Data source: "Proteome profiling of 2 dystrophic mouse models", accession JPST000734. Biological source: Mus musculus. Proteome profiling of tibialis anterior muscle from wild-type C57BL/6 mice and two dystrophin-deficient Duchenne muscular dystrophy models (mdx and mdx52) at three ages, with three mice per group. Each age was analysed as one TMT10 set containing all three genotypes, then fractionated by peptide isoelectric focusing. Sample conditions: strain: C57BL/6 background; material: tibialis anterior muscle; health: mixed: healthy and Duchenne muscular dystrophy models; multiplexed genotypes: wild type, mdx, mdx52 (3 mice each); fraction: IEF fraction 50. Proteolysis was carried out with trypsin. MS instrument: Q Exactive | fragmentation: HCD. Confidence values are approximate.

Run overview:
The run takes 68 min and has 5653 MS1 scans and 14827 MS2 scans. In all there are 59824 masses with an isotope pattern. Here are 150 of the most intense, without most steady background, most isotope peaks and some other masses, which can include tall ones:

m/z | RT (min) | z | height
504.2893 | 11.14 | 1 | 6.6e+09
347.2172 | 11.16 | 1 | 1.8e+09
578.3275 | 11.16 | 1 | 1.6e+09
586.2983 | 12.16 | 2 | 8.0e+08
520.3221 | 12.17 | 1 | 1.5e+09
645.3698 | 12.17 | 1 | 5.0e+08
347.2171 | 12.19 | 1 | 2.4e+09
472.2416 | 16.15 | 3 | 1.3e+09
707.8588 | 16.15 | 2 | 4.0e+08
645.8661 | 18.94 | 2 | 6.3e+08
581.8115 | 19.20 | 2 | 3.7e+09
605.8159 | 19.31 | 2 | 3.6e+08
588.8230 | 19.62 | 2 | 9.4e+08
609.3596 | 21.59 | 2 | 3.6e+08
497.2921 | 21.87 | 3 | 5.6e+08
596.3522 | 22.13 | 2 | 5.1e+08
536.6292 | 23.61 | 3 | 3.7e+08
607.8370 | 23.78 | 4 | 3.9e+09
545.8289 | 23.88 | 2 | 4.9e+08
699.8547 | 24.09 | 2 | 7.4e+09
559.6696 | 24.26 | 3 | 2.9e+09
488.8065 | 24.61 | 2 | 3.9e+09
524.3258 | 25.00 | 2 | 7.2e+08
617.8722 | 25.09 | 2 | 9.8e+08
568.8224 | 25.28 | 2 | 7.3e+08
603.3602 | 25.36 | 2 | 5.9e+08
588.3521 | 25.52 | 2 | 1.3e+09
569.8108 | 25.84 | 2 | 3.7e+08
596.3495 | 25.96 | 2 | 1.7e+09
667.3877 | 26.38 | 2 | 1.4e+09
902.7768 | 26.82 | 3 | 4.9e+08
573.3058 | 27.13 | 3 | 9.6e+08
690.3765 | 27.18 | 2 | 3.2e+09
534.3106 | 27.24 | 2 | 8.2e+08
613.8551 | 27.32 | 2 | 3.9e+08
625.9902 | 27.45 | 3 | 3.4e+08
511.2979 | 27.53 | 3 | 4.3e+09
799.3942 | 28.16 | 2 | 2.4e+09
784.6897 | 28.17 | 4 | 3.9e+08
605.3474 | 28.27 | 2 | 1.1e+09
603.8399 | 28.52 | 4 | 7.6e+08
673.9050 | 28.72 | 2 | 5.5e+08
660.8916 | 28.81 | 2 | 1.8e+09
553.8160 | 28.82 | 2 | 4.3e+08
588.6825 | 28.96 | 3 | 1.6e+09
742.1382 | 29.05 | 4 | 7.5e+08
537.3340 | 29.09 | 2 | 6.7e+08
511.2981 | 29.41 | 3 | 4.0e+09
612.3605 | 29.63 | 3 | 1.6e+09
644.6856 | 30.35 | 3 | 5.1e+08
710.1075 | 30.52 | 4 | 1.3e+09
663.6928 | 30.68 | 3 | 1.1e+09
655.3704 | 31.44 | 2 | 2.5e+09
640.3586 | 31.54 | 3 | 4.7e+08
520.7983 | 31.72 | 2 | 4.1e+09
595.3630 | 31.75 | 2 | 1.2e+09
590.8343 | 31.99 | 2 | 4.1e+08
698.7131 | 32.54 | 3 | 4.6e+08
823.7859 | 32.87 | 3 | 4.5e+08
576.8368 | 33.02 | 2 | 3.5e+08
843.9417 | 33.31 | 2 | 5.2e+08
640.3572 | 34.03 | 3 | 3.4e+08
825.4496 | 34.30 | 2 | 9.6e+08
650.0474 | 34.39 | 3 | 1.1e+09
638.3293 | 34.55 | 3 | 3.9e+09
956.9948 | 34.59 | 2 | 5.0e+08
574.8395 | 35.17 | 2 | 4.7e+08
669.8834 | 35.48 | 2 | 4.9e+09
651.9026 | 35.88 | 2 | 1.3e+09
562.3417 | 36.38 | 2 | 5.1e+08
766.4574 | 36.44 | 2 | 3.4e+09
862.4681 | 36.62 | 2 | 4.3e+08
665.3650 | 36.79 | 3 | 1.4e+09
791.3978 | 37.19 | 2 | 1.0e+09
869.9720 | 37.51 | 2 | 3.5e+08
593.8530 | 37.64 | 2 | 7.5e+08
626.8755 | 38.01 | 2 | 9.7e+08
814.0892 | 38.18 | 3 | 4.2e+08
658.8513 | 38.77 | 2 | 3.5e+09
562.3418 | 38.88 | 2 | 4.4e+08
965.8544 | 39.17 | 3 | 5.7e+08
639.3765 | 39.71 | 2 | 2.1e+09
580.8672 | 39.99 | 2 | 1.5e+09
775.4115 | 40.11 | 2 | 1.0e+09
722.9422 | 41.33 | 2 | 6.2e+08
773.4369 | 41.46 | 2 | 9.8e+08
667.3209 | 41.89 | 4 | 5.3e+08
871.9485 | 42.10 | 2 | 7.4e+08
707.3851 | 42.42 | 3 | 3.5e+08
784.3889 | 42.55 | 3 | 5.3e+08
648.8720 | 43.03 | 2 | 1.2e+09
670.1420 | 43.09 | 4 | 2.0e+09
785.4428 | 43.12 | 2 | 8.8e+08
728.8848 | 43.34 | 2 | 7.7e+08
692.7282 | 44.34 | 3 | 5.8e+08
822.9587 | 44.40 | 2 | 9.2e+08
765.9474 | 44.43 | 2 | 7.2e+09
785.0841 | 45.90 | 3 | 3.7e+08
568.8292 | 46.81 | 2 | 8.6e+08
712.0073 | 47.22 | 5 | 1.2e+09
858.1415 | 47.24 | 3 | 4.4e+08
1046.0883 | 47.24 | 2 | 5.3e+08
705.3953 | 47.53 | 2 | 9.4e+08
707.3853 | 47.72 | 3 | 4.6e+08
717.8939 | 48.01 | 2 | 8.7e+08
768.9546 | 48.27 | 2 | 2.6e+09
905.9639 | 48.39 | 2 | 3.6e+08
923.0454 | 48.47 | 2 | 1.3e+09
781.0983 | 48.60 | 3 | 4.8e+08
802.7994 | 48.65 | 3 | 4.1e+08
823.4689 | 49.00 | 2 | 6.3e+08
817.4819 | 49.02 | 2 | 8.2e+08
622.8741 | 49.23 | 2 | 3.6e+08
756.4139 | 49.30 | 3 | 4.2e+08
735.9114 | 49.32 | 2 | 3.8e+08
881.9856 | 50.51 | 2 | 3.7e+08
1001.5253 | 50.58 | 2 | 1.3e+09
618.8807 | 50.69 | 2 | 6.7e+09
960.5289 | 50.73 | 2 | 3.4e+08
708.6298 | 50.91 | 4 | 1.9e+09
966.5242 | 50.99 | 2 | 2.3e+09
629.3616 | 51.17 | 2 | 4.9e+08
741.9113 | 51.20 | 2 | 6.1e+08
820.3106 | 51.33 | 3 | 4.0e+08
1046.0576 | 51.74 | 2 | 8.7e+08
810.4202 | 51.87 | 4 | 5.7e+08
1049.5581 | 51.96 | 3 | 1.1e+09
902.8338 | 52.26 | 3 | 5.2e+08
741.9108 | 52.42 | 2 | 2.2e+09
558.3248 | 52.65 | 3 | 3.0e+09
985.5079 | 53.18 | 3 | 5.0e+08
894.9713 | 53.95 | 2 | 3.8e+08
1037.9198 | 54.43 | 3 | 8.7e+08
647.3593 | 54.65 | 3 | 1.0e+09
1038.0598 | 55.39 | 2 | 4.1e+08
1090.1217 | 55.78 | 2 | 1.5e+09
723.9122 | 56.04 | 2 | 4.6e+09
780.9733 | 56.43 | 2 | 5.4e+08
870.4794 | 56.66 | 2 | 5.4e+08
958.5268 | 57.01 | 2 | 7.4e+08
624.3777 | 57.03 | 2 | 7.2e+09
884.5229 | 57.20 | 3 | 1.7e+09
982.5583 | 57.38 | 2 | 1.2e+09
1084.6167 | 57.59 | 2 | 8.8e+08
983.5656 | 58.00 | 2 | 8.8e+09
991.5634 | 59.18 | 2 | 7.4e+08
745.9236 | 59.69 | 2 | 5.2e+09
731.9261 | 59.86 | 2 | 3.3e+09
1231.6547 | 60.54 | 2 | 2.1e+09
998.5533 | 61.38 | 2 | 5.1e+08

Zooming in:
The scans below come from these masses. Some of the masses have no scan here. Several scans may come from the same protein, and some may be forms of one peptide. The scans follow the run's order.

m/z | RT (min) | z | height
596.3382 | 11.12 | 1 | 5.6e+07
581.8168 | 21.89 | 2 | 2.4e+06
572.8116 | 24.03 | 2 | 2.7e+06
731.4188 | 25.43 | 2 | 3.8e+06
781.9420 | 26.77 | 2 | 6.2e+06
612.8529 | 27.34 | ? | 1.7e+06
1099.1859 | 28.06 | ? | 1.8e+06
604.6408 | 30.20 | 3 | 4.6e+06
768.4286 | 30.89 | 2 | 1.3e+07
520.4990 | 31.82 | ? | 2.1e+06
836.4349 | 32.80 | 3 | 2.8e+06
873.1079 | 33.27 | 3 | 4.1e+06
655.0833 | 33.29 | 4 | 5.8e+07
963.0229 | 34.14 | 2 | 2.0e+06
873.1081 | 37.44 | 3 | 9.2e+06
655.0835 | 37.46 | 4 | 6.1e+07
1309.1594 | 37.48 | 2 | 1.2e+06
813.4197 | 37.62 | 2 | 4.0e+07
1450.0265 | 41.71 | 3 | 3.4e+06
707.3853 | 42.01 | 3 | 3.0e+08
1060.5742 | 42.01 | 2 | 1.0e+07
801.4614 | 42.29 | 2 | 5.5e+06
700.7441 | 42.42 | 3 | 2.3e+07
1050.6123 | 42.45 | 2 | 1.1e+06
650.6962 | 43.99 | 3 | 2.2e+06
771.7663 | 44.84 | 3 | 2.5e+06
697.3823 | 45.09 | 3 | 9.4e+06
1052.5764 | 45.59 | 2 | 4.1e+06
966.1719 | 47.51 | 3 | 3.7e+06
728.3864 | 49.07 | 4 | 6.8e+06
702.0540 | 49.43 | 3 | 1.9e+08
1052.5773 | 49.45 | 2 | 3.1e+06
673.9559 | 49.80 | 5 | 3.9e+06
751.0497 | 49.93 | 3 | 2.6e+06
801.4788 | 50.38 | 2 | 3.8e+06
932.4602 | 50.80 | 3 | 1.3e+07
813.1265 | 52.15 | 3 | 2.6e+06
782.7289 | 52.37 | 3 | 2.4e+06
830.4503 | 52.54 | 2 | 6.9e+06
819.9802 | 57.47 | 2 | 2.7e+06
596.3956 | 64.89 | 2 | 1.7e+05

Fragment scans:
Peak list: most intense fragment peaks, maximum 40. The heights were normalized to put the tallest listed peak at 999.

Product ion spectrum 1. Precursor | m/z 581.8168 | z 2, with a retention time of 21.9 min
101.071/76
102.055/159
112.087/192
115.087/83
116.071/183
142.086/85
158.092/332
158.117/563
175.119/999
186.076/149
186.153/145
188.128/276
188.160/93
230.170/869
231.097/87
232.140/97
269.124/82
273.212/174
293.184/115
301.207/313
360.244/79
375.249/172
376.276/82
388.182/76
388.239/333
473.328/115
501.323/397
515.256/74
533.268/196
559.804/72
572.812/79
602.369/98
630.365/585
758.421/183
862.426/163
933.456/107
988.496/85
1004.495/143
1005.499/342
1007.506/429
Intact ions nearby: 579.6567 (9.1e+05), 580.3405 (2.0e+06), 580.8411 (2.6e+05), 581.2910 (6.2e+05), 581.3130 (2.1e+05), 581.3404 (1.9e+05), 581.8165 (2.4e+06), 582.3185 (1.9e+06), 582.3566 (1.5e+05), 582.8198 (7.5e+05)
Peak labels: y1 (175.119), y4 (533.268), y7 (862.426), b1 (301.207), b2 (388.239), b3 (501.323), b4 (630.365), b5 (758.421), y1-17 (158.092), y3-17 (388.182), y4-18 (515.256), a1 (273.212), a2 (360.244), a3 (473.328), a4 (602.369), precursor-18^2 (572.812), internal-TE (231.097), immonium Q (101.071), immonium E (102.055), immonium R-17 (112.087), whole tag (230.170)
Match: [+229.1629]-ASLEQTER
How sure: 99%

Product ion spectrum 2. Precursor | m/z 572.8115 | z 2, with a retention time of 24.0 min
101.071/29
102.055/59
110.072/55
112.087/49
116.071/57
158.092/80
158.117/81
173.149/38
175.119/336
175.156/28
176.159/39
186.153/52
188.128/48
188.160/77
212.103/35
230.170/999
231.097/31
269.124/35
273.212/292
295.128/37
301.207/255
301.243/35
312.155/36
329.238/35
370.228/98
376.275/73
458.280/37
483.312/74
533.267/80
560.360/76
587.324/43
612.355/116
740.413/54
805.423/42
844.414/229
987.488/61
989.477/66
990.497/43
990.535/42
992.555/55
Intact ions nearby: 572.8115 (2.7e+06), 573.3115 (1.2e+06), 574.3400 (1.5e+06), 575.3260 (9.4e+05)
Compared with scan 1, this peptide measures about 18.01 Da lighter. Shared peaks include that scan's b1, y1 and y4. Moved by the same mass: scan 1's b2 to 370.228, b3 to 483.312, b4 to 612.355, b5 to 740.413, y7 to 844.414.
Peak labels: y1 (175.119), y4 (533.267), y7 (844.414), b1 (301.207), b2 (370.228), b3 (483.312), b4 (612.355), b5 (740.413), y1-17 (158.092), a1 (273.212), internal-TE (231.097), internal-S[-18.0106]LE (312.155), immonium Q (101.071), immonium E (102.055), immonium R-17 (112.087), whole tag (230.170)
Match: [+229.1629]-AS[-18.0106]LEQTER
How sure: 90%

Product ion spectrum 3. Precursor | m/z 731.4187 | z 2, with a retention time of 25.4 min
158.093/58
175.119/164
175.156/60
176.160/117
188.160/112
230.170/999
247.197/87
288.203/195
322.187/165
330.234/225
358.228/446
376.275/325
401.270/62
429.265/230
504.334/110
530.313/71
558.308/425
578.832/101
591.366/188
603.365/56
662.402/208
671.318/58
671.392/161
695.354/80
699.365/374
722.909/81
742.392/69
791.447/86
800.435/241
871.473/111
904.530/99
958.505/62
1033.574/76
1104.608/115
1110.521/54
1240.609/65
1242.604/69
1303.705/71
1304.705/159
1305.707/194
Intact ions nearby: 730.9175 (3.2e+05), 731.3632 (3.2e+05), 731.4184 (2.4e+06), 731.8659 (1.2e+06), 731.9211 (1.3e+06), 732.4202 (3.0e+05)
Peak labels: y1 (376.275), y2 (504.334), y3 (591.366), y4 (662.402), y5 (791.447), y6 (904.530), y7 (1033.574), y8 (1104.608), b1 (358.228), b2 (429.265), b3 (558.308), b4 (671.392), b5 (800.435), b6 (871.473), b7 (958.505), a1 (330.234), a2 (401.270), a3 (530.313), precursor-17^2 (722.909), whole tag (230.170)
Match: [+229.1629]-QAELEASQK[+229.1629]
How sure: 99%

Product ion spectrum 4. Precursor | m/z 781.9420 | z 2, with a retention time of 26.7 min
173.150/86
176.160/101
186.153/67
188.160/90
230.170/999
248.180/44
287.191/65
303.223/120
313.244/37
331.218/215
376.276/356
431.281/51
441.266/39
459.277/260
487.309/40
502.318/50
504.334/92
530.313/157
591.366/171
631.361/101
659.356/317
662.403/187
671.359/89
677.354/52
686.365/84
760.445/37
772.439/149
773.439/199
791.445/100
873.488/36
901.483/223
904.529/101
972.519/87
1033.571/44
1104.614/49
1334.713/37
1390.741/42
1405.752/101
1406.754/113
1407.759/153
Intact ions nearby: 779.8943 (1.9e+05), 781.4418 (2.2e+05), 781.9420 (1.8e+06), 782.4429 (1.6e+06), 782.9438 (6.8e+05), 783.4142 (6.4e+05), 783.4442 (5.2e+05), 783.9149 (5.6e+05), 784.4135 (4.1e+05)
Compared with scan 3, this peptide measures about 101.05 Da heavier. Recurring here: that scan's y1, y2, y3, y4, y5, y6, y7 and y8. Moved by the same mass: that scan's b1 to 459.277 (b2 here), b2 to 530.313 (b3 here), b3 to 659.356 (b4 here), b4 to 772.439 (b5 here), b5 to 901.483 (b6 here).
Peak labels: y1 (376.276), y2 (504.334), y3 (591.366), y4 (662.403), y5 (791.445), y6 (904.529), y7 (1033.571), y8 (1104.614), b1 (331.218), b2 (459.277), b3 (530.313), b4 (659.356), b5 (772.439), b6 (901.483), b7 (972.519), y2-17 (487.309), b2-18 (441.266), a1 (303.223), a2 (431.281), a3 (502.318), a4 (631.361), a6 (873.488), whole tag (230.170)
Match: [+229.1629]-TQAELEASQK[+229.1629]
How sure: 99%

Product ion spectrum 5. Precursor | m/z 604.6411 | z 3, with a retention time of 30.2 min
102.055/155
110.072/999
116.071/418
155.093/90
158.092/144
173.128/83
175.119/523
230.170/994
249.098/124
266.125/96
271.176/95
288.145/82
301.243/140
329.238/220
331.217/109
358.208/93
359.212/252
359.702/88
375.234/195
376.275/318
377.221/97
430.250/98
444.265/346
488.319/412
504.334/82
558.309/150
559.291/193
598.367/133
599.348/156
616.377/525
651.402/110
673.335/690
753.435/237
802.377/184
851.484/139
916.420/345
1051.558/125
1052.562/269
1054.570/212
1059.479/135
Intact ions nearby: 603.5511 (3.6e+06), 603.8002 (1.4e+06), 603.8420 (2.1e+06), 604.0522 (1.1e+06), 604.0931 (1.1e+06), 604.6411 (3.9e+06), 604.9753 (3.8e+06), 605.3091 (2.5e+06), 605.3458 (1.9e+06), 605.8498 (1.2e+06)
Peak labels: y1 (175.119), y3 (375.234), y4 (488.319), y5 (616.377), y6 (753.435), y6^2 (377.221), b1 (329.238), b2 (444.265), b3 (558.309), b4 (673.335), b5 (802.377), b6 (916.420), b7 (1059.479), y1-17 (158.092), y2-17 (271.176), y3-17 (358.208), y5-18 (598.367), y5-17 (599.348), a1 (301.243), internal-HQ (266.125), immonium E (102.055), immonium H (110.072), whole tag (230.170)
Match: [+229.1629]-VDNDENE[+14.0157]HQLSLR
How sure: 90%

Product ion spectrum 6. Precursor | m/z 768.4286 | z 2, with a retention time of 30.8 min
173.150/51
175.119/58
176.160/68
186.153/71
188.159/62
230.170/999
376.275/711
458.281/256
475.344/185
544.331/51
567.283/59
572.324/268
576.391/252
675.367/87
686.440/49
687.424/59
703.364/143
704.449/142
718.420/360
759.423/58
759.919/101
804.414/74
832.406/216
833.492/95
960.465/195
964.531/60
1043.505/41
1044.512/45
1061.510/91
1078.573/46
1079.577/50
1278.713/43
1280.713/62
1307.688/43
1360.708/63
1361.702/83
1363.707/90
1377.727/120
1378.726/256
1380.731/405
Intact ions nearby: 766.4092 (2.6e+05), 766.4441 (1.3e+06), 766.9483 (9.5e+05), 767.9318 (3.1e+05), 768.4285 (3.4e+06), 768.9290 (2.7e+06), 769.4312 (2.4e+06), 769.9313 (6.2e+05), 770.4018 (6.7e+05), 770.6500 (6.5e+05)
Peak labels: y1 (376.275), y2 (475.344), y3 (576.391), y4 (704.449), y5 (833.492), y6 (964.531), y7 (1078.573), b1 (458.281), b2 (572.324), b3 (703.364), b4 (832.406), b5 (960.465), b6 (1061.510), y4-18 (686.440), y4-17 (687.424), b6-18 (1043.505), a2 (544.331), a3 (675.367), a4 (804.414), precursor-18^2 (759.423), precursor-17^2 (759.919), whole tag (230.170), b6-18 iso1 (1044.512), y7 iso1 (1079.577)
Match: [+229.1629]-K[+100.0160]NMEQTVK[+229.1629]
How sure: 90%

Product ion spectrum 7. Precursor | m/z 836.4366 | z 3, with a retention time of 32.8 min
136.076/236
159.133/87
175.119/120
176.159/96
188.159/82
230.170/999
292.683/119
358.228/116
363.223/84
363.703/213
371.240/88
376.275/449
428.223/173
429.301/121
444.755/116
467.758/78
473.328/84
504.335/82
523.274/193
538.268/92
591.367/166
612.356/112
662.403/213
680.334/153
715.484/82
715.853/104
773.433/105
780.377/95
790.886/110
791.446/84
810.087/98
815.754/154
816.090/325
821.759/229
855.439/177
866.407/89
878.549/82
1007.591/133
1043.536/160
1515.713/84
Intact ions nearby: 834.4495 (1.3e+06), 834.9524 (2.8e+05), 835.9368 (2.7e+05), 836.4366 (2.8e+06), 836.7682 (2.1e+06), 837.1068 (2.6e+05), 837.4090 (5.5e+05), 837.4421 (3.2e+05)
Compared with scan 4, the neutral mass is about 944.42 Da heavier. The peaks in common include scan 4's y1, y2, y3, y4 and y5.
Peak labels: y1 (376.275), y2 (504.335), y3 (591.367), y4 (662.403), y5 (791.446), b1 (358.228), b2 (715.484), b3 (878.549), b4^2 (523.274), y5-18 (773.433), immonium Y (136.076), whole tag (230.170)
Match: [+229.1629]-QK[+229.1629]YEETQAELEASQK[+229.1629], carrying a calcium ion in place of two protons (+37.947 Da) at an undetermined site
How sure: 90%

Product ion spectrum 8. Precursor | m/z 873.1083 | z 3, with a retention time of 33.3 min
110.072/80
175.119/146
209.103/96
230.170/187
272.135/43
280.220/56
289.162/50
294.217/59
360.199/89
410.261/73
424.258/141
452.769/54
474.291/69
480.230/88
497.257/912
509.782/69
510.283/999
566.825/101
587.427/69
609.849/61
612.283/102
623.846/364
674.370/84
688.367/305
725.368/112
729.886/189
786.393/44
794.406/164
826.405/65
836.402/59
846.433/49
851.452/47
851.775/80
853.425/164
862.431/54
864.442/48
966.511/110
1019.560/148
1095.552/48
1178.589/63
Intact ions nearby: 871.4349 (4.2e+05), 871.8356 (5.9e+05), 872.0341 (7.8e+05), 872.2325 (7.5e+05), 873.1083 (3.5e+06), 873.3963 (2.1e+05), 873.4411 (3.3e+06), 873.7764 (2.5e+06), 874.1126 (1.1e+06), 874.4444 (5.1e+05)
Peak labels: y1 (175.119), y2 (289.162), y3 (360.199), y4 (497.257), y5 (612.283), y6 (725.368), y7 (853.425), y8 (966.511), y9 (1095.552), b1 (587.427), b1^2 (294.217), b3^2 (424.258), b4^2 (452.769), b5 (1019.560), b5^2 (510.283), b6^2 (566.825), b7^2 (623.846), b8^2 (688.367), b10^2 (826.405), y2-17 (272.135), y4-17 (480.230), y7-17 (836.402), y10-64 (1178.589), precursor-64^3 (851.775), internal-HA (209.103), immonium H (110.072), whole tag (230.170)
Match: [+229.1629]-K[+229.1629]MEGDLNEM[+15.9949]EIQLN[+0.9840]HANR
How sure: 99%

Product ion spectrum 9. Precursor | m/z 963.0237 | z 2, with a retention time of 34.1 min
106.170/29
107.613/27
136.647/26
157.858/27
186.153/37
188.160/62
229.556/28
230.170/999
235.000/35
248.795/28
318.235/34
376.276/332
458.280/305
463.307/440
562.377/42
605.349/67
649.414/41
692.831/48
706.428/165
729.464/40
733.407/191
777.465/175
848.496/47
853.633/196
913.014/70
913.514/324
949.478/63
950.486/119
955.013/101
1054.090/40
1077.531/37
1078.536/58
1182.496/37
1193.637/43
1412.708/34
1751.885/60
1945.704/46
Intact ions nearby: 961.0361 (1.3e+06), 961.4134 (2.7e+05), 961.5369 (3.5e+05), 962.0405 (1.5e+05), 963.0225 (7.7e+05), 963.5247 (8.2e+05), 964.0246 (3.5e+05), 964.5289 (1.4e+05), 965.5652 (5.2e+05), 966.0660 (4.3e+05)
Peak labels: y1 (376.276), y2 (463.307), y3 (562.377), y4 (649.414), y5 (706.428), y6 (777.465), y7 (848.496), b1 (458.280), b2 (605.349), b3 (733.407), b5 (949.478), b6 (1077.531), whole tag (230.170)
Match: [+229.1629]-K[+100.0160]FQSEQAAGSVSK[+229.1629]
How sure: 90%

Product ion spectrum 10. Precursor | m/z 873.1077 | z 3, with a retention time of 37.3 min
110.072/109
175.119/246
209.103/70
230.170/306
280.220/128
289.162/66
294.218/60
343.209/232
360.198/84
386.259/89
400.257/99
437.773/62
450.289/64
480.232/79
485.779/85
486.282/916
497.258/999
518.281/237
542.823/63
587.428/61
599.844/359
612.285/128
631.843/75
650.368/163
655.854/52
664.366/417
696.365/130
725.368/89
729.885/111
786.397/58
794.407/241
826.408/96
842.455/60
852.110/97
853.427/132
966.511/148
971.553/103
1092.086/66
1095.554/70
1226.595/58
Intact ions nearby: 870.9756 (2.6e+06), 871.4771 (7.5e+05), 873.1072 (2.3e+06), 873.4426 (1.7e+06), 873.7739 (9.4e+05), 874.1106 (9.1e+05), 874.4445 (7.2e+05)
Same precursor as scan 8, but 4 min later. A modification may sit on another residue here, which would move the fragments between the two sites. The peaks in common include scan 8's y2, y3, y4, y5, y6, y7, y8 and y9.
Peak labels: y1 (175.119), y2 (289.162), y3 (360.198), y4 (497.258), y5 (612.285), y6 (725.368), y7 (853.427), y8 (966.511), y9 (1095.554), y10 (1226.595), b1 (587.428), b1^2 (294.218), b5^2 (518.281), b7^2 (631.843), b8^2 (696.365), b10^2 (826.408), y4-17 (480.232), b5-64 (971.553), internal-HA (209.103), immonium H (110.072), whole tag (230.170)
Match: [+229.1629]-K[+229.1629]M[+15.9949]EGDLNEMEIQLN[+0.9840]HANR
How sure: 99%

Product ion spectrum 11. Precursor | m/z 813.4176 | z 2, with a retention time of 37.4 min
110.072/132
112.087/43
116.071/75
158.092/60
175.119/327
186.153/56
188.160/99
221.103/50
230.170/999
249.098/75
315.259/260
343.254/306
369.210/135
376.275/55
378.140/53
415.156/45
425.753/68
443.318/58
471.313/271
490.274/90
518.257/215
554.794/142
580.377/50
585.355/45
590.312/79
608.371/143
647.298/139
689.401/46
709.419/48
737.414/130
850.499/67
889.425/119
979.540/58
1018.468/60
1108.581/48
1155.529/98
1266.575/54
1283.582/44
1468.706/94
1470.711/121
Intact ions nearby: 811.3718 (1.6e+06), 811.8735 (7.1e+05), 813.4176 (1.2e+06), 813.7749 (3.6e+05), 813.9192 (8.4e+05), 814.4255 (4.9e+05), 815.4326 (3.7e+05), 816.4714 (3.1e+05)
Peak labels: y1 (175.119), y4 (518.257), y5 (647.298), y7 (889.425), y8 (1018.468), y9 (1155.529), y10 (1283.582), b1 (343.254), b2 (471.313), b3 (608.371), b4 (737.414), b5 (850.499), b5^2 (425.753), b6 (979.540), b6^2 (490.274), b7 (1108.581), b7^2 (554.794), b8^2 (590.312), y1-17 (158.092), a1 (315.259), a2 (443.318), a3 (580.377), a4 (709.419), immonium H (110.072), immonium R-17 (112.087), whole tag (230.170)
Match: [+229.1629]-IQHELEEAE[+14.0157]ER
How sure: 30%
Other possibilities: [+229.1629]-LQHELEEAE[+14.0157]ER 30%; [+229.1629]-IQHELEEAEE[+14.0157]R 30%

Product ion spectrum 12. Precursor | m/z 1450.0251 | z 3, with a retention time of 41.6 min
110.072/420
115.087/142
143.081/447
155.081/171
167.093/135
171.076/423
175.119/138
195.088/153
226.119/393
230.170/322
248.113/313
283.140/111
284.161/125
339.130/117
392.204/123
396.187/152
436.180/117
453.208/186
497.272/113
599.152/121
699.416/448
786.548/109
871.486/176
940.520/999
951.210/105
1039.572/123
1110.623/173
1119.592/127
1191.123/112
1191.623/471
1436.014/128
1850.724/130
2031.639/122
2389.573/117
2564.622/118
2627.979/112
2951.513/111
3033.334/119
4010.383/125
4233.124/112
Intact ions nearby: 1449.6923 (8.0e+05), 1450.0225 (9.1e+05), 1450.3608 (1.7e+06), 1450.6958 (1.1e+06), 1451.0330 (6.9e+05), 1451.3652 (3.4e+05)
Peak labels: none made
Match: unidentified

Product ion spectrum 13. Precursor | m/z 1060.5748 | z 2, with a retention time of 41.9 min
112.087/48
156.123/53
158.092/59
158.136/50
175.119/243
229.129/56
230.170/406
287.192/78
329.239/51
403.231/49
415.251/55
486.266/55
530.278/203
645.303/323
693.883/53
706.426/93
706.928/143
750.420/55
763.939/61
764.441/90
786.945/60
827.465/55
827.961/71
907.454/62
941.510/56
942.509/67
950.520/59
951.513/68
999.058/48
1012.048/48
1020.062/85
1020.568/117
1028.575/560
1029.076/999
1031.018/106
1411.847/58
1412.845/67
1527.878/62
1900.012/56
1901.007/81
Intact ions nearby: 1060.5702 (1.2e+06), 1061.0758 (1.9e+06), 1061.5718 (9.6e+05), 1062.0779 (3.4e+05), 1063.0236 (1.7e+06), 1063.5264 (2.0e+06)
Peak labels: y1 (175.119), y3 (403.231), b1 (287.192), b2 (415.251), b3 (530.278), b4 (645.303), b8^2 (693.883), b9^2 (750.420), y1-17 (158.092), y4-64 (486.266), y8-64 (941.510), y10-64 (1411.847), precursor-64^2 (1028.575), immonium R-17 (112.087), whole tag (230.170), y8-64 iso1 (942.509), precursor-64^2 iso1 (1029.076), y10-64 iso1 (1412.845)
Match: [+229.1629]-GQDDLK[+229.1629]E[+14.0157]QLAM[+15.9949]VER
How sure: 85%
Other possibilities: something unlisted 15%

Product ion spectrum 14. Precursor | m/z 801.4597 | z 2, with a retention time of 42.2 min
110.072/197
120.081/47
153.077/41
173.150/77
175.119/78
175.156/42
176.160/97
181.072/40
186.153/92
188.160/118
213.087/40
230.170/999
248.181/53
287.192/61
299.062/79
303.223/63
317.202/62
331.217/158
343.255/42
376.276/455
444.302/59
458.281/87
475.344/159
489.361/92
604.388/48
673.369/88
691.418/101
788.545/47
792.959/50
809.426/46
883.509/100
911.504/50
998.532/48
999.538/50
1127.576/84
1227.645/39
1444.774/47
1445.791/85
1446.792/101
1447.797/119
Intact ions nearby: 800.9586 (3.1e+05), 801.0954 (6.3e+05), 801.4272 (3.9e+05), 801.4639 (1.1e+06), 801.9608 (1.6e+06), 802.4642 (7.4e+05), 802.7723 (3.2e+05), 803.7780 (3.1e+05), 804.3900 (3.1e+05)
Peak labels: y1 (376.276), y2 (475.344), y3 (604.388), y4 (691.418), b1 (331.217), b2 (444.302), b6 (911.504), b7 (998.532), b8 (1127.576), a1 (303.223), a6 (883.509), whole tag (230.170), b7 iso1 (999.538)
Match: [+229.1629]-TLED[-18.0106]QLSEVK[+229.1629]
How sure: 80%
Other possibilities: [+229.1629]-TLE[-18.0106]DQLSEVK[+229.1629] 5%; something unlisted 15%

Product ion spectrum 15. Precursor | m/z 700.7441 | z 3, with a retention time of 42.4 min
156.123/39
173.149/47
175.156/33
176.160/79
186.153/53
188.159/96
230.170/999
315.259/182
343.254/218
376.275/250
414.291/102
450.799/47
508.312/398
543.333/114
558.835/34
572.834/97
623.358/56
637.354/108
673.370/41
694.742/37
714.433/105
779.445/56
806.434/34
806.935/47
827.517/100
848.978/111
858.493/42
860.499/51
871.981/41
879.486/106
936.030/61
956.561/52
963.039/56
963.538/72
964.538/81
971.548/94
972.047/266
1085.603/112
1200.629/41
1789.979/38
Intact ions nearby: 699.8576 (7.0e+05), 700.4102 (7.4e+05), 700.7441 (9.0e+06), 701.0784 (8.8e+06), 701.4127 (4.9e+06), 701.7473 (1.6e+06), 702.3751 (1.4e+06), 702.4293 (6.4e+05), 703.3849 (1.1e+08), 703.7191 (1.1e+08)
Peak labels: y1 (376.275), y4 (714.433), y5 (827.517), y6 (956.561), y7 (1085.603), y8 (1200.629), y9^2 (779.445), y11^2 (879.486), b1 (343.254), b2 (414.291), b3 (543.333), b4^2 (450.799), b5^2 (508.312), b6^2 (572.834), b7^2 (637.354), b10^2 (806.434), a1 (315.259), precursor-18^3 (694.742), internal-AEK[+229.1629]D (673.370), whole tag (230.170), b10^2 iso1 (806.935)
Match: [+229.1629]-IAEK[+229.1629]DEEID[-18.0106]QLK[+229.1629]
How sure: 85%
Other possibilities: something unlisted 15%

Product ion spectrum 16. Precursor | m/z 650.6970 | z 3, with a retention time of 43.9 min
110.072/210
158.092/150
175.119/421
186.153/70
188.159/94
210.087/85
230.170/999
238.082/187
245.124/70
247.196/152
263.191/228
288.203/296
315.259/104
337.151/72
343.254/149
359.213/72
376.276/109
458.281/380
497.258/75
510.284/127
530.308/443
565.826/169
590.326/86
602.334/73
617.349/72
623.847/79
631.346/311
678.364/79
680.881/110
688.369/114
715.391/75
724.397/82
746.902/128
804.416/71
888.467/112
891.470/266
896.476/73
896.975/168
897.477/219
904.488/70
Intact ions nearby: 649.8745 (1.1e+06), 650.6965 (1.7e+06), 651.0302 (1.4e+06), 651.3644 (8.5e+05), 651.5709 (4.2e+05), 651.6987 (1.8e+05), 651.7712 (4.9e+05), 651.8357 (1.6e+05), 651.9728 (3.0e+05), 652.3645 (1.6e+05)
Peak labels: y1 (175.119), y5 (590.326), y8 (891.470), y11^2 (746.902), y12^2 (804.416), b1 (343.254), b2 (458.281), b5^2 (530.308), b6^2 (565.826), b7^2 (631.346), b8^2 (680.881), b9^2 (724.397), y1-17 (158.092), y2-17 (245.124), b9-18^2 (715.391), a1 (315.259), internal-DEK[+229.1629] (602.334), whole tag (230.170)
Match: [+229.1629]-LDEK[+229.1629]DAMVSQLSR
How sure: 99%

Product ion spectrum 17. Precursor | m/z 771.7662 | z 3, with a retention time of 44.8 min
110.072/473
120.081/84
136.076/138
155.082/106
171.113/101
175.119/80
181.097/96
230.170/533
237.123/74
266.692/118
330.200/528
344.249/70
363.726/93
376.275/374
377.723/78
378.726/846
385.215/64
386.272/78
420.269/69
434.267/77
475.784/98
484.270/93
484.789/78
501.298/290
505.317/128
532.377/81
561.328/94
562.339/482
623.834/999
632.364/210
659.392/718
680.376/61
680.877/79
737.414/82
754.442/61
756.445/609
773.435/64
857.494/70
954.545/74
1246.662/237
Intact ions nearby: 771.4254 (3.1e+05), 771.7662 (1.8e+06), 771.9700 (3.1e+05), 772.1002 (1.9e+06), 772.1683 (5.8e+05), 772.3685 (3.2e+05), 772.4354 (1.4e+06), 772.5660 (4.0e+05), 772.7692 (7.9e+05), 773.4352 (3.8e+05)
Peak labels: y1 (376.275), y2 (505.317), y3 (562.339), y4 (659.392), y4^2 (330.200), y5 (756.445), y5^2 (378.726), y6 (857.494), y7 (954.545), b1 (386.272), b2 (501.298), b5 (754.442), b5^2 (377.723), b6^2 (434.267), b7^2 (484.789), b9 (1246.662), b9^2 (623.834), b10^2 (680.376), b2-17 (484.270), b5-17 (737.414), b7-18^2 (475.784), internal-PG (155.082), immonium Y (136.076), whole tag (230.170), b10^2 iso1 (680.877)
Match: [+229.1629]-RDPGVITYDLPTPPGEK[+229.1629]
How sure: 99%

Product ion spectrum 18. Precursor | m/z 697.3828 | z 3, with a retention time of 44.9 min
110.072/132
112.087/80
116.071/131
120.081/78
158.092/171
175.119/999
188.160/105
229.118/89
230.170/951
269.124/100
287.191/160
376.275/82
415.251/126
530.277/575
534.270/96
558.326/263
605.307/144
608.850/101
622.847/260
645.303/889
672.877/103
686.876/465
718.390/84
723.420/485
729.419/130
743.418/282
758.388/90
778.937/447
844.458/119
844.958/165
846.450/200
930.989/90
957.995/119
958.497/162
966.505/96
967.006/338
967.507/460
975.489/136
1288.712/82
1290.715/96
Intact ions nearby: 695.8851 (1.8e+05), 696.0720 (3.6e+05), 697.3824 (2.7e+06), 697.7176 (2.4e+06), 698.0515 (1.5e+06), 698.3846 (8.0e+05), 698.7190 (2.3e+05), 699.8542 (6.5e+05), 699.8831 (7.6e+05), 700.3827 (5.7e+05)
Against scan 13, this peptide measures about 30.01 Da lighter. Shared peaks include scan 13's b1, b2, b3, b4 and y1.
Peak labels: y1 (175.119), y4 (534.270), y5 (605.307), y6 (718.390), y7 (846.450), y8 (975.489), y10^2 (723.420), b1 (287.191), b2 (415.251), b3 (530.277), b4 (645.303), b5 (758.388), b6^2 (558.326), b7^2 (622.847), b8^2 (686.876), b9^2 (743.418), b10^2 (778.937), b11^2 (844.458), y1-17 (158.092), internal-DL (229.118), immonium R-17 (112.087), whole tag (230.170), b11^2 iso1 (844.958)
Match: [+229.1629]-GQDDLK[+229.1629]EQLAMVER
How sure: 99%

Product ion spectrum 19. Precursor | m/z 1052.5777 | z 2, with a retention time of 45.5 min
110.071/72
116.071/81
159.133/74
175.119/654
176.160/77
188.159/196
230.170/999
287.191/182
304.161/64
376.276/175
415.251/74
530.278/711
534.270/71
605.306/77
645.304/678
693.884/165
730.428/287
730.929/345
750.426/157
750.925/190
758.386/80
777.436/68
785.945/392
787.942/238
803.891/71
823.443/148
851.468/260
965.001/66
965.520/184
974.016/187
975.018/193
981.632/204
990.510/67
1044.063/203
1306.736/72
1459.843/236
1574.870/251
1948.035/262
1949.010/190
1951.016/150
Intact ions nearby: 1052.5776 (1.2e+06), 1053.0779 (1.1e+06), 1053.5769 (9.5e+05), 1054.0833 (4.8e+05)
Relative to scan 18, the neutral mass is about 14.01 Da heavier. Shared peaks include scan 18's b1, b2, b3, b4, b5, y1, y4 and y5. Moved by the same mass, divided by the ion's charge: scan 18's b8^2 to 693.884, b9^2 to 750.426, b10^2 to 785.945, b11^2 to 851.468, y10^2 to 730.428.
Peak labels: y1 (175.119), y2 (304.161), y4 (534.270), y5 (605.306), y10 (1459.843), y10^2 (730.428), y11 (1574.870), y11^2 (787.942), b1 (287.191), b2 (415.251), b3 (530.278), b4 (645.304), b5 (758.386), b8^2 (693.884), b9^2 (750.426), b10^2 (785.945), b11^2 (851.468), b13^2 (965.520), b10-17^2 (777.436), precursor-17^2 (1044.063), whole tag (230.170), y10^2 iso1 (730.929), b9^2 iso1 (750.925)
Match: [+229.1629]-GQDDLK[+229.1629]E[+14.0157]QLAMVER
How sure: 85%
Other possibilities: something unlisted 15%

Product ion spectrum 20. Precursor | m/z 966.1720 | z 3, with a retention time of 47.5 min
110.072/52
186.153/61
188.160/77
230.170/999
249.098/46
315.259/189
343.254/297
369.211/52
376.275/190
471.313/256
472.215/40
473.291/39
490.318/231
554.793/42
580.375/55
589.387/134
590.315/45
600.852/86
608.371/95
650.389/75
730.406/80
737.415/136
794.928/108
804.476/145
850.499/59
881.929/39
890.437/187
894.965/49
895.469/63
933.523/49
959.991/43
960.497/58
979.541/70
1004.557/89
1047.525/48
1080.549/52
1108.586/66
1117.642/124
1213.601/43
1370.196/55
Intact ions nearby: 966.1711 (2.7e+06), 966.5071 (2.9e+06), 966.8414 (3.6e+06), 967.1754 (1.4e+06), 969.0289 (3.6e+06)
Peak labels: y1 (376.275), y2 (490.318), y3 (589.387), y5 (804.476), y6 (933.523), y7 (1004.557), y8 (1117.642), y11^2 (730.406), y12^2 (794.928), y14^2 (894.965), y17^2 (1080.549), y19^2 (1213.601), b1 (343.254), b2 (471.313), b3 (608.371), b4 (737.415), b4^2 (369.211), b5 (850.499), b6 (979.541), b7 (1108.586), b7^2 (554.793), b8^2 (590.315), b13^2 (890.437), y2-17 (473.291), b13-17^2 (881.929), a1 (315.259), a3 (580.375), precursor-17^3 (960.497), internal-ERAD (472.215), immonium H (110.072), whole tag (230.170), y14^2 iso1 (895.469)
Match: [+229.1629]-IQHELEEAEERADIAESQVNK[+229.1629]
How sure: 50%
Other possibilities: [+229.1629]-LQHELEEAEERADIAESQVNK[+229.1629] 50%

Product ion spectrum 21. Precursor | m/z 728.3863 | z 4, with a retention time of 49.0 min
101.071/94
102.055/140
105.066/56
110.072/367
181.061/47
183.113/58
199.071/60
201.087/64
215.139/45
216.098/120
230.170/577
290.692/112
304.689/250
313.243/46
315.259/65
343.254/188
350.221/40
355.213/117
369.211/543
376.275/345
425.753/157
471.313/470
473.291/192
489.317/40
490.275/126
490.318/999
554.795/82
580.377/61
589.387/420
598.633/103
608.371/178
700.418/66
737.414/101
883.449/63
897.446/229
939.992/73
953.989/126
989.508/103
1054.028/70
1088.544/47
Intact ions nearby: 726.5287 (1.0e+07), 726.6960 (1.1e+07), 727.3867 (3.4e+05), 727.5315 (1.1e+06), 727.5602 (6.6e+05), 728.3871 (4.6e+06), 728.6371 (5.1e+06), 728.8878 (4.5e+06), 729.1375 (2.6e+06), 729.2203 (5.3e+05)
Peak labels: none made
Match: not identified

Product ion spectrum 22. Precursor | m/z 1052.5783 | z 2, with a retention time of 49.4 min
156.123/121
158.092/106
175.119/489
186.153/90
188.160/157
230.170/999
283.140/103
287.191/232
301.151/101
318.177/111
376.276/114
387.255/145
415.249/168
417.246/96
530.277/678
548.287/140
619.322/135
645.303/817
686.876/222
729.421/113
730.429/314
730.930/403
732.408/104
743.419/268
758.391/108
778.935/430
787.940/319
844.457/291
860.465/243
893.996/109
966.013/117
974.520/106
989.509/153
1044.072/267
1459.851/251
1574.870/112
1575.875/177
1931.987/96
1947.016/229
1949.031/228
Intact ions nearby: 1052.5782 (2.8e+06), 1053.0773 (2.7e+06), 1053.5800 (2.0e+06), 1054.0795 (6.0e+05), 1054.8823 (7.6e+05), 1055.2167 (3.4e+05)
The same precursor as scan 19, but 4 min later. A modification may sit on another residue here, which would move the fragments between the two sites. Recurring here: that scan's b3, b4, b5, y1, y10, y10^2, y11 and y11^2.
Peak labels: y1 (175.119), y2 (318.177), y3 (417.246), y4 (548.287), y5 (619.322), y6 (732.408), y7 (860.465), y8 (989.509), y10 (1459.851), y10^2 (730.429), y11 (1574.870), y11^2 (787.940), b1 (287.191), b2 (415.249), b3 (530.277), b4 (645.303), b5 (758.391), b8^2 (686.876), b9^2 (743.419), b10^2 (778.935), b11^2 (844.457), b12^2 (893.996), y1-17 (158.092), y2-17 (301.151), a2 (387.255), precursor-17^2 (1044.072), whole tag (230.170), y10^2 iso1 (730.930), y11 iso1 (1575.875)
Match: [+229.1629]-GQDDLK[+229.1629]EQLAMVE[+14.0157]R
How sure: 90%

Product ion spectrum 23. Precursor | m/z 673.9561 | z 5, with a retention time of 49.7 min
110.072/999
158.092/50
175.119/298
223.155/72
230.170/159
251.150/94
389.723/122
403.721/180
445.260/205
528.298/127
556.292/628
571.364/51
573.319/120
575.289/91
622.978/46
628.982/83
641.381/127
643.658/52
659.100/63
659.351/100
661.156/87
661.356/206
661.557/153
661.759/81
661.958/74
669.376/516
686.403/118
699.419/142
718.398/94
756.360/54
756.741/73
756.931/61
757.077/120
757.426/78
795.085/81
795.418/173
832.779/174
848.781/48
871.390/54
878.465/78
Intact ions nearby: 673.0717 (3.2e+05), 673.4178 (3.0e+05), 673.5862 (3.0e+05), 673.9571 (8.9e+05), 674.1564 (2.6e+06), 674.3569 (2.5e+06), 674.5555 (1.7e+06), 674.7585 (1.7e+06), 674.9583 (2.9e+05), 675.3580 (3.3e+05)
Peak labels: y1 (175.119), b3 (556.292), b4 (669.376), b5^2 (403.721), b8^2 (575.289), y1-17 (158.092), a3 (528.298), a4 (641.381), precursor-64^5 (661.156), internal-LH-28 (223.155), internal-LH (251.150), immonium H (110.072), whole tag (230.170), precursor-64^5 iso1 (661.356), precursor-64^5 iso2 (661.557), precursor-64^5 iso3 (661.759)
Match: [+229.1629]-D[-18.0106]TQLHLDDALRGQDDLK[+229.1629]EQLAM[+15.9949]VER
How sure: 35%
Other possibilities: [+229.1629]-DT[-18.0106]QLHLDDALRGQDDLK[+229.1629]EQLAM[+15.9949]VER 5%; something unlisted 60%

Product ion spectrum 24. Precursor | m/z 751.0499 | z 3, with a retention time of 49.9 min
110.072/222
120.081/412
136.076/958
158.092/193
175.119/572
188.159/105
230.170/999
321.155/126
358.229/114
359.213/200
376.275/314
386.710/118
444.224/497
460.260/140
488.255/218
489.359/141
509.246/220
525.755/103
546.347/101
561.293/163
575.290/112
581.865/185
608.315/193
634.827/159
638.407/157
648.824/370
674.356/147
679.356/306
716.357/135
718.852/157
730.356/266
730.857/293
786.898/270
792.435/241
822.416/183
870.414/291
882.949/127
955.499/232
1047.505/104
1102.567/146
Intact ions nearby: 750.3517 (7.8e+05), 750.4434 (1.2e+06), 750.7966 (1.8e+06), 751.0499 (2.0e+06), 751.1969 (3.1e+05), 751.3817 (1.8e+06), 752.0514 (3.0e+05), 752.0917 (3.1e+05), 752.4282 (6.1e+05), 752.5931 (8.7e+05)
Peak labels: y1 (175.119), y4 (509.246), y5 (608.315), y6 (679.356), y7 (792.435), y8 (955.499), y9 (1102.567), b1 (359.213), b2 (488.255), b4^2 (386.710), b5^2 (444.224), b6^2 (525.755), b7^2 (575.290), b8^2 (648.824), b9^2 (730.356), b10^2 (786.898), b11^2 (822.416), y1-17 (158.092), y2-17 (321.155), b5-17 (870.414), a2 (460.260), immonium F (120.081), immonium Y (136.076), whole tag (230.170), b9^2 iso1 (730.857)
Match: [+229.1629]-EEQRDYVFYLAVGNYR
How sure: 99%

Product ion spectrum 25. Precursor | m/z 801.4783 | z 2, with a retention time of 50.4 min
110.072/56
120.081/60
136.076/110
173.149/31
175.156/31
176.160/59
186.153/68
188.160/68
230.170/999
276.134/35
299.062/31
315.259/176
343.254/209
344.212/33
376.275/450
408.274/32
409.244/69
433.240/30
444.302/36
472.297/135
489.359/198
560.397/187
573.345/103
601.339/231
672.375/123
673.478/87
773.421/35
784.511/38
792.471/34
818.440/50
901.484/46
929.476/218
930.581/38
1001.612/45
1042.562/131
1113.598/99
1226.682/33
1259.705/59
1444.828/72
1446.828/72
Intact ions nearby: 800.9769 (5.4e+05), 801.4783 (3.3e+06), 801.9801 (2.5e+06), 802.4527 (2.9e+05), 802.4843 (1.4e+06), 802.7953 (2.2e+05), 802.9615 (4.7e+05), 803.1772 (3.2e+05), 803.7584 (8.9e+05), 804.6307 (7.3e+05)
Peak labels: none made
Match: unidentified

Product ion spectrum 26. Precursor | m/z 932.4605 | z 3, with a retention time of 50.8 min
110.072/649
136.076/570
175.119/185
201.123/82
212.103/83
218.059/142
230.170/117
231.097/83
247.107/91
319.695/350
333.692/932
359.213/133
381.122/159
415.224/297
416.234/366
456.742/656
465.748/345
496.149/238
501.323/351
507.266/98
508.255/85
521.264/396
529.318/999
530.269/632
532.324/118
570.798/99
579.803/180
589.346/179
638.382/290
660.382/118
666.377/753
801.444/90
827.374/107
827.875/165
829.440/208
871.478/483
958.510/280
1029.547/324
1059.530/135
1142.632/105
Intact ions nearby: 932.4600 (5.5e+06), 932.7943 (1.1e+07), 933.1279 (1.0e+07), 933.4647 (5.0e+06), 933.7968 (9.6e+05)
Peak labels: y1 (175.119), y4 (532.324), y5 (589.346), y6 (660.382), y8 (871.478), y9 (958.510), y10 (1029.547), y11 (1142.632), b1 (359.213), b2 (416.234), b3 (529.318), b4 (666.377), b4^2 (333.692), b5 (829.440), b5^2 (415.224), b6^2 (465.748), b7 (1059.530), b7^2 (530.269), b8^2 (579.803), b12^2 (827.374), b6-18^2 (456.742), b7-18^2 (521.264), b8-18^2 (570.798), a3 (501.323), a4 (638.382), a5 (801.444), internal-PN (212.103), internal-C[+57.0215]G (218.059), internal-TE (231.097), internal-C[+57.0215]GY (381.122), internal-C[+57.0215]GYD (496.149), immonium H (110.072), immonium Y (136.076), whole tag (230.170), b12^2 iso1 (827.875)
Match: [+229.1629]-EGLHYTEVC[+57.0215]GYDIASPNAGPLFR
How sure: 99%

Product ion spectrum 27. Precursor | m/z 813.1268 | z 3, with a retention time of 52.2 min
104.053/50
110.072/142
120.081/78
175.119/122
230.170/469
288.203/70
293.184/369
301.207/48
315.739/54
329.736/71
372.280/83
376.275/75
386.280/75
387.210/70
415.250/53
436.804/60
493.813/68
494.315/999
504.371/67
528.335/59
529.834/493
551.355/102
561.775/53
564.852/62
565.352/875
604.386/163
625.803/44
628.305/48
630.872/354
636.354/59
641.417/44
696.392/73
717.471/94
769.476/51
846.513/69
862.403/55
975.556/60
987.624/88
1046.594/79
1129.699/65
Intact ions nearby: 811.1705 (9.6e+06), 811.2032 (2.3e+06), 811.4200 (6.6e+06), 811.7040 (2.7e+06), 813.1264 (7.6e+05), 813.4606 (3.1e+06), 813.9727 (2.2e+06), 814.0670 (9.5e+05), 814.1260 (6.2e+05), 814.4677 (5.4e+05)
Peak labels: y1 (376.275), y2 (604.386), y3 (717.471), y4 (846.513), y5 (975.556), y6 (1046.594), b2^2 (329.736), b3^2 (386.280), b4^2 (436.804), b5 (987.624), b5^2 (494.315), b6^2 (529.834), b7 (1129.699), b7^2 (565.352), b8^2 (630.872), b9^2 (696.392), y4-17^2 (415.250), immonium M (104.053), whole tag (230.170)
Match: [+229.1629]-K[+229.1629]AITDAAMMAEELK[+100.0160]K[+229.1629]
How sure: 90%

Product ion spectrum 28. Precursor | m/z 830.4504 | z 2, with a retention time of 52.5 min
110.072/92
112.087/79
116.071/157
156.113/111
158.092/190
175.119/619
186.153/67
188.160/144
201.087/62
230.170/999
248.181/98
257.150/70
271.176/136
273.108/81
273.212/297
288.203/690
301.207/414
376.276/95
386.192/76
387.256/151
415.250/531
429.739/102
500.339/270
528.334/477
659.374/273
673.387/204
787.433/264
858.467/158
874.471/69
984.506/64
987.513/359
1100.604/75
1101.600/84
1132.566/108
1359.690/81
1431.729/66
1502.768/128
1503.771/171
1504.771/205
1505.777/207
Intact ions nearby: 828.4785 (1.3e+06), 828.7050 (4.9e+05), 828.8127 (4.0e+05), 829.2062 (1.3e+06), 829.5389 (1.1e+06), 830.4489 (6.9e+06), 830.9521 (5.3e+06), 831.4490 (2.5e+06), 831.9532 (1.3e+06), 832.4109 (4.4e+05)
Peak labels: y1 (175.119), y2 (288.203), y5 (673.387), y9 (1132.566), y11 (1359.690), b1 (301.207), b2 (415.250), b3 (528.334), b4 (659.374), b5 (787.433), b6 (858.467), b7 (987.513), b8 (1100.604), y1-17 (158.092), y2-17 (271.176), y8-17 (984.506), a1 (273.212), a2 (387.256), a3 (500.339), internal-AE (201.087), internal-IE[+14.0157] (257.150), internal-E[+14.0157]E (273.108), internal-EIE[+14.0157] (386.192), immonium R-17 (112.087), whole tag (230.170), b8 iso1 (1101.600)
Match: [+229.1629]-ANLMQAEIE[+14.0157]ELR
How sure: 45%
Other possibilities: [+229.1629]-ANLMQAEIEE[+14.0157]LR 45%

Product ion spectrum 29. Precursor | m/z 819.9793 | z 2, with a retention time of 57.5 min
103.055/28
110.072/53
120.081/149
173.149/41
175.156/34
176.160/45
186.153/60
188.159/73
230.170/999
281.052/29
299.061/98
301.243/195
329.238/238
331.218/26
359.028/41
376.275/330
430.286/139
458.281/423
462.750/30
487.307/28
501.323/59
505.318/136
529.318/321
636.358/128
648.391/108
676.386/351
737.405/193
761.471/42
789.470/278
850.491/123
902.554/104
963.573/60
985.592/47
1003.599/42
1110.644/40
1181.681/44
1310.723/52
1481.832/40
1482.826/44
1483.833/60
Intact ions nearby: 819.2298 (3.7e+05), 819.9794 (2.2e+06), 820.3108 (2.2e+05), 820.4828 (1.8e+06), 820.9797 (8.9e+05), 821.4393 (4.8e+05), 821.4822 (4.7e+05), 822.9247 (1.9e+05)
Peak labels: y1 (376.275), y2 (505.318), y3 (636.358), y4 (737.405), y5 (850.491), y6 (963.573), y7 (1110.644), y8 (1181.681), y9 (1310.723), b1 (329.238), b2 (458.281), b3 (529.318), b4 (676.386), b5 (789.470), b6 (902.554), b7 (1003.599), y2-18 (487.307), b7-18 (985.592), a1 (301.243), a2 (430.286), a3 (501.323), a4 (648.391), a5 (761.471), immonium F (120.081), whole tag (230.170)
Match: [+229.1629]-VEAFLITMEK[+229.1629]
How sure: 99%

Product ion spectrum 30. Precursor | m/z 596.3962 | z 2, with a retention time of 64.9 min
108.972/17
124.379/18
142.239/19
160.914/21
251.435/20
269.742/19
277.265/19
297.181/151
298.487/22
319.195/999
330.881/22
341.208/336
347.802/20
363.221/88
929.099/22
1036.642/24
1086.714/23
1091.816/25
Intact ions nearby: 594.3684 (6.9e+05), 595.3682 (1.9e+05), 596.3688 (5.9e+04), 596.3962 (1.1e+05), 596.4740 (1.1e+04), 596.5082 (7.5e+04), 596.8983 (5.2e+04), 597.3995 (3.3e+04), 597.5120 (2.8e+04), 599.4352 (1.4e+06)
Peak labels: none made
Match: none found

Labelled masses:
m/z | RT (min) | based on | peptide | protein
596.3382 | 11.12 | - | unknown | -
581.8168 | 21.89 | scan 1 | [+229.1629]-ASLEQTER | Myh4
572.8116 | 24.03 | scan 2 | [+229.1629]-AS[-18.0106]LEQTER | Myh4
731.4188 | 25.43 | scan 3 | [+229.1629]-QAELEASQK[+229.1629] | Myh4
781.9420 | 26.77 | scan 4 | [+229.1629]-TQAELEASQK[+229.1629] | Myh4
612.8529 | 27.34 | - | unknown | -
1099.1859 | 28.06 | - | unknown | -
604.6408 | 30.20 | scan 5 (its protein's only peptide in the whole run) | [+229.1629]-VDNDENE[+14.0157]HQLSLR | Npm1 (rests on one peptide)
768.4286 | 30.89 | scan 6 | [+229.1629]-K[+100.0160]NMEQTVK[+229.1629] | Myh4 (or a close relative)
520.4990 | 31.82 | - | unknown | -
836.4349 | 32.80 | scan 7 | [+229.1629]-QK[+229.1629]YEETQAELEASQK[+229.1629] plus a calcium ion in place of two protons (+37.947 Da), site not determined | Myh4
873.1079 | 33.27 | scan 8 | [+229.1629]-K[+229.1629]MEGDLNEM[+15.9949]EIQLN[+0.9840]HANR | Myh4 (or a close relative)
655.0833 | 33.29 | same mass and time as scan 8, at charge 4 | [+229.1629]-K[+229.1629]MEGDLNEM[+15.9949]EIQLN[+0.9840]HANR | Myh4 (or a close relative)
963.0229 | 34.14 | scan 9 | [+229.1629]-K[+100.0160]FQSEQAAGSVSK[+229.1629] | Fis1
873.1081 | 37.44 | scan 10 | [+229.1629]-K[+229.1629]M[+15.9949]EGDLNEMEIQLN[+0.9840]HANR | Myh4 (or a close relative)
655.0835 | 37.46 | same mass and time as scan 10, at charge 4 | [+229.1629]-K[+229.1629]M[+15.9949]EGDLNEMEIQLN[+0.9840]HANR | Myh4 (or a close relative)
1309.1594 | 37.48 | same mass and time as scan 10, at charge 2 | [+229.1629]-K[+229.1629]M[+15.9949]EGDLNEMEIQLN[+0.9840]HANR | Myh4 (or a close relative)
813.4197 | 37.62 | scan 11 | [+229.1629]-IQHELEEAE[+14.0157]ER (site uncertain) | Myh4 (or a close relative)
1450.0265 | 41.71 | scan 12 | unknown | -
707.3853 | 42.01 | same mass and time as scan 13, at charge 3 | [+229.1629]-GQDDLK[+229.1629]E[+14.0157]QLAM[+15.9949]VER | Myh4
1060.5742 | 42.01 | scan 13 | [+229.1629]-GQDDLK[+229.1629]E[+14.0157]QLAM[+15.9949]VER | Myh4
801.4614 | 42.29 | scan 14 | [+229.1629]-TLED[-18.0106]QLSEVK[+229.1629] (site uncertain) | Myh4
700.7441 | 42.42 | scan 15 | [+229.1629]-IAEK[+229.1629]DEEID[-18.0106]QLK[+229.1629] | Myh4 (or a close relative)
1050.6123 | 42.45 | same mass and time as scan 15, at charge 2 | [+229.1629]-IAEK[+229.1629]DEEID[-18.0106]QLK[+229.1629] | Myh4 (or a close relative)
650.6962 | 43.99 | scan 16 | [+229.1629]-LDEK[+229.1629]DAMVSQLSR | Myh4
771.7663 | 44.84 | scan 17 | [+229.1629]-RDPGVITYDLPTPPGEK[+229.1629] | Vars1
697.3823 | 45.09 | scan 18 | [+229.1629]-GQDDLK[+229.1629]EQLAMVER | Myh4
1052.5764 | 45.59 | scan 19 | [+229.1629]-GQDDLK[+229.1629]E[+14.0157]QLAMVER | Myh4
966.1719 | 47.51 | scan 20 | [+229.1629]-IQHELEEAEERADIAESQVNK[+229.1629] (I or L uncertain) | Myh4 (or a close relative)
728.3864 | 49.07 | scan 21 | unknown | -
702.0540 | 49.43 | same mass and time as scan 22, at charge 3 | [+229.1629]-GQDDLK[+229.1629]EQLAMVE[+14.0157]R | Myh4
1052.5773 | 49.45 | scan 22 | [+229.1629]-GQDDLK[+229.1629]EQLAMVE[+14.0157]R | Myh4
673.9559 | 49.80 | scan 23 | [+229.1629]-D[-18.0106]TQLHLDDALRGQDDLK[+229.1629]EQLAM[+15.9949]VER (only a guess) | Myh4, if the peptide is right
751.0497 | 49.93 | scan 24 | [+229.1629]-EEQRDYVFYLAVGNYR | Fis1
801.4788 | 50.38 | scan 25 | unknown | -
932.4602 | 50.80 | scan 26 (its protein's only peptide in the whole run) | [+229.1629]-EGLHYTEVC[+57.0215]GYDIASPNAGPLFR | Tpp2 (rests on one peptide)
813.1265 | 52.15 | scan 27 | [+229.1629]-K[+229.1629]AITDAAMMAEELK[+100.0160]K[+229.1629] | Myh4 (or a close relative)
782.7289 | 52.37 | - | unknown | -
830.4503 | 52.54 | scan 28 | [+229.1629]-ANLMQAEIE[+14.0157]ELR (site uncertain) | Myh4
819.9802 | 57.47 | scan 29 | [+229.1629]-VEAFLITMEK[+229.1629] | Ide
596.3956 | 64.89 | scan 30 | unknown | -

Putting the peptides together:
- Scans 1, 2, 3, 4, 6, 7, 8, 10, 11, 13, 14, 15, 16, 18, 19, 20, 22, 27 and 28: 14 peptides of Myosin-4 (Myh4, Q5SX39). These scans cover residues 1255-1264, 1295-1307, 1462-1476, 1580-1591, 1621-1638, 1667-1680, 1682-1701, 1761-1775, 1788-1795 and 1903-1923 of its 1939 residues. 6 of the peptides could also come from a close relative. Scan 23 may belong here too.
- Scans 9 and 24: 2 peptides of Mitochondrial fission 1 protein (Fis1, Q9CQ92). These scans cover residues 20-32 and 68-83 of its 152 residues.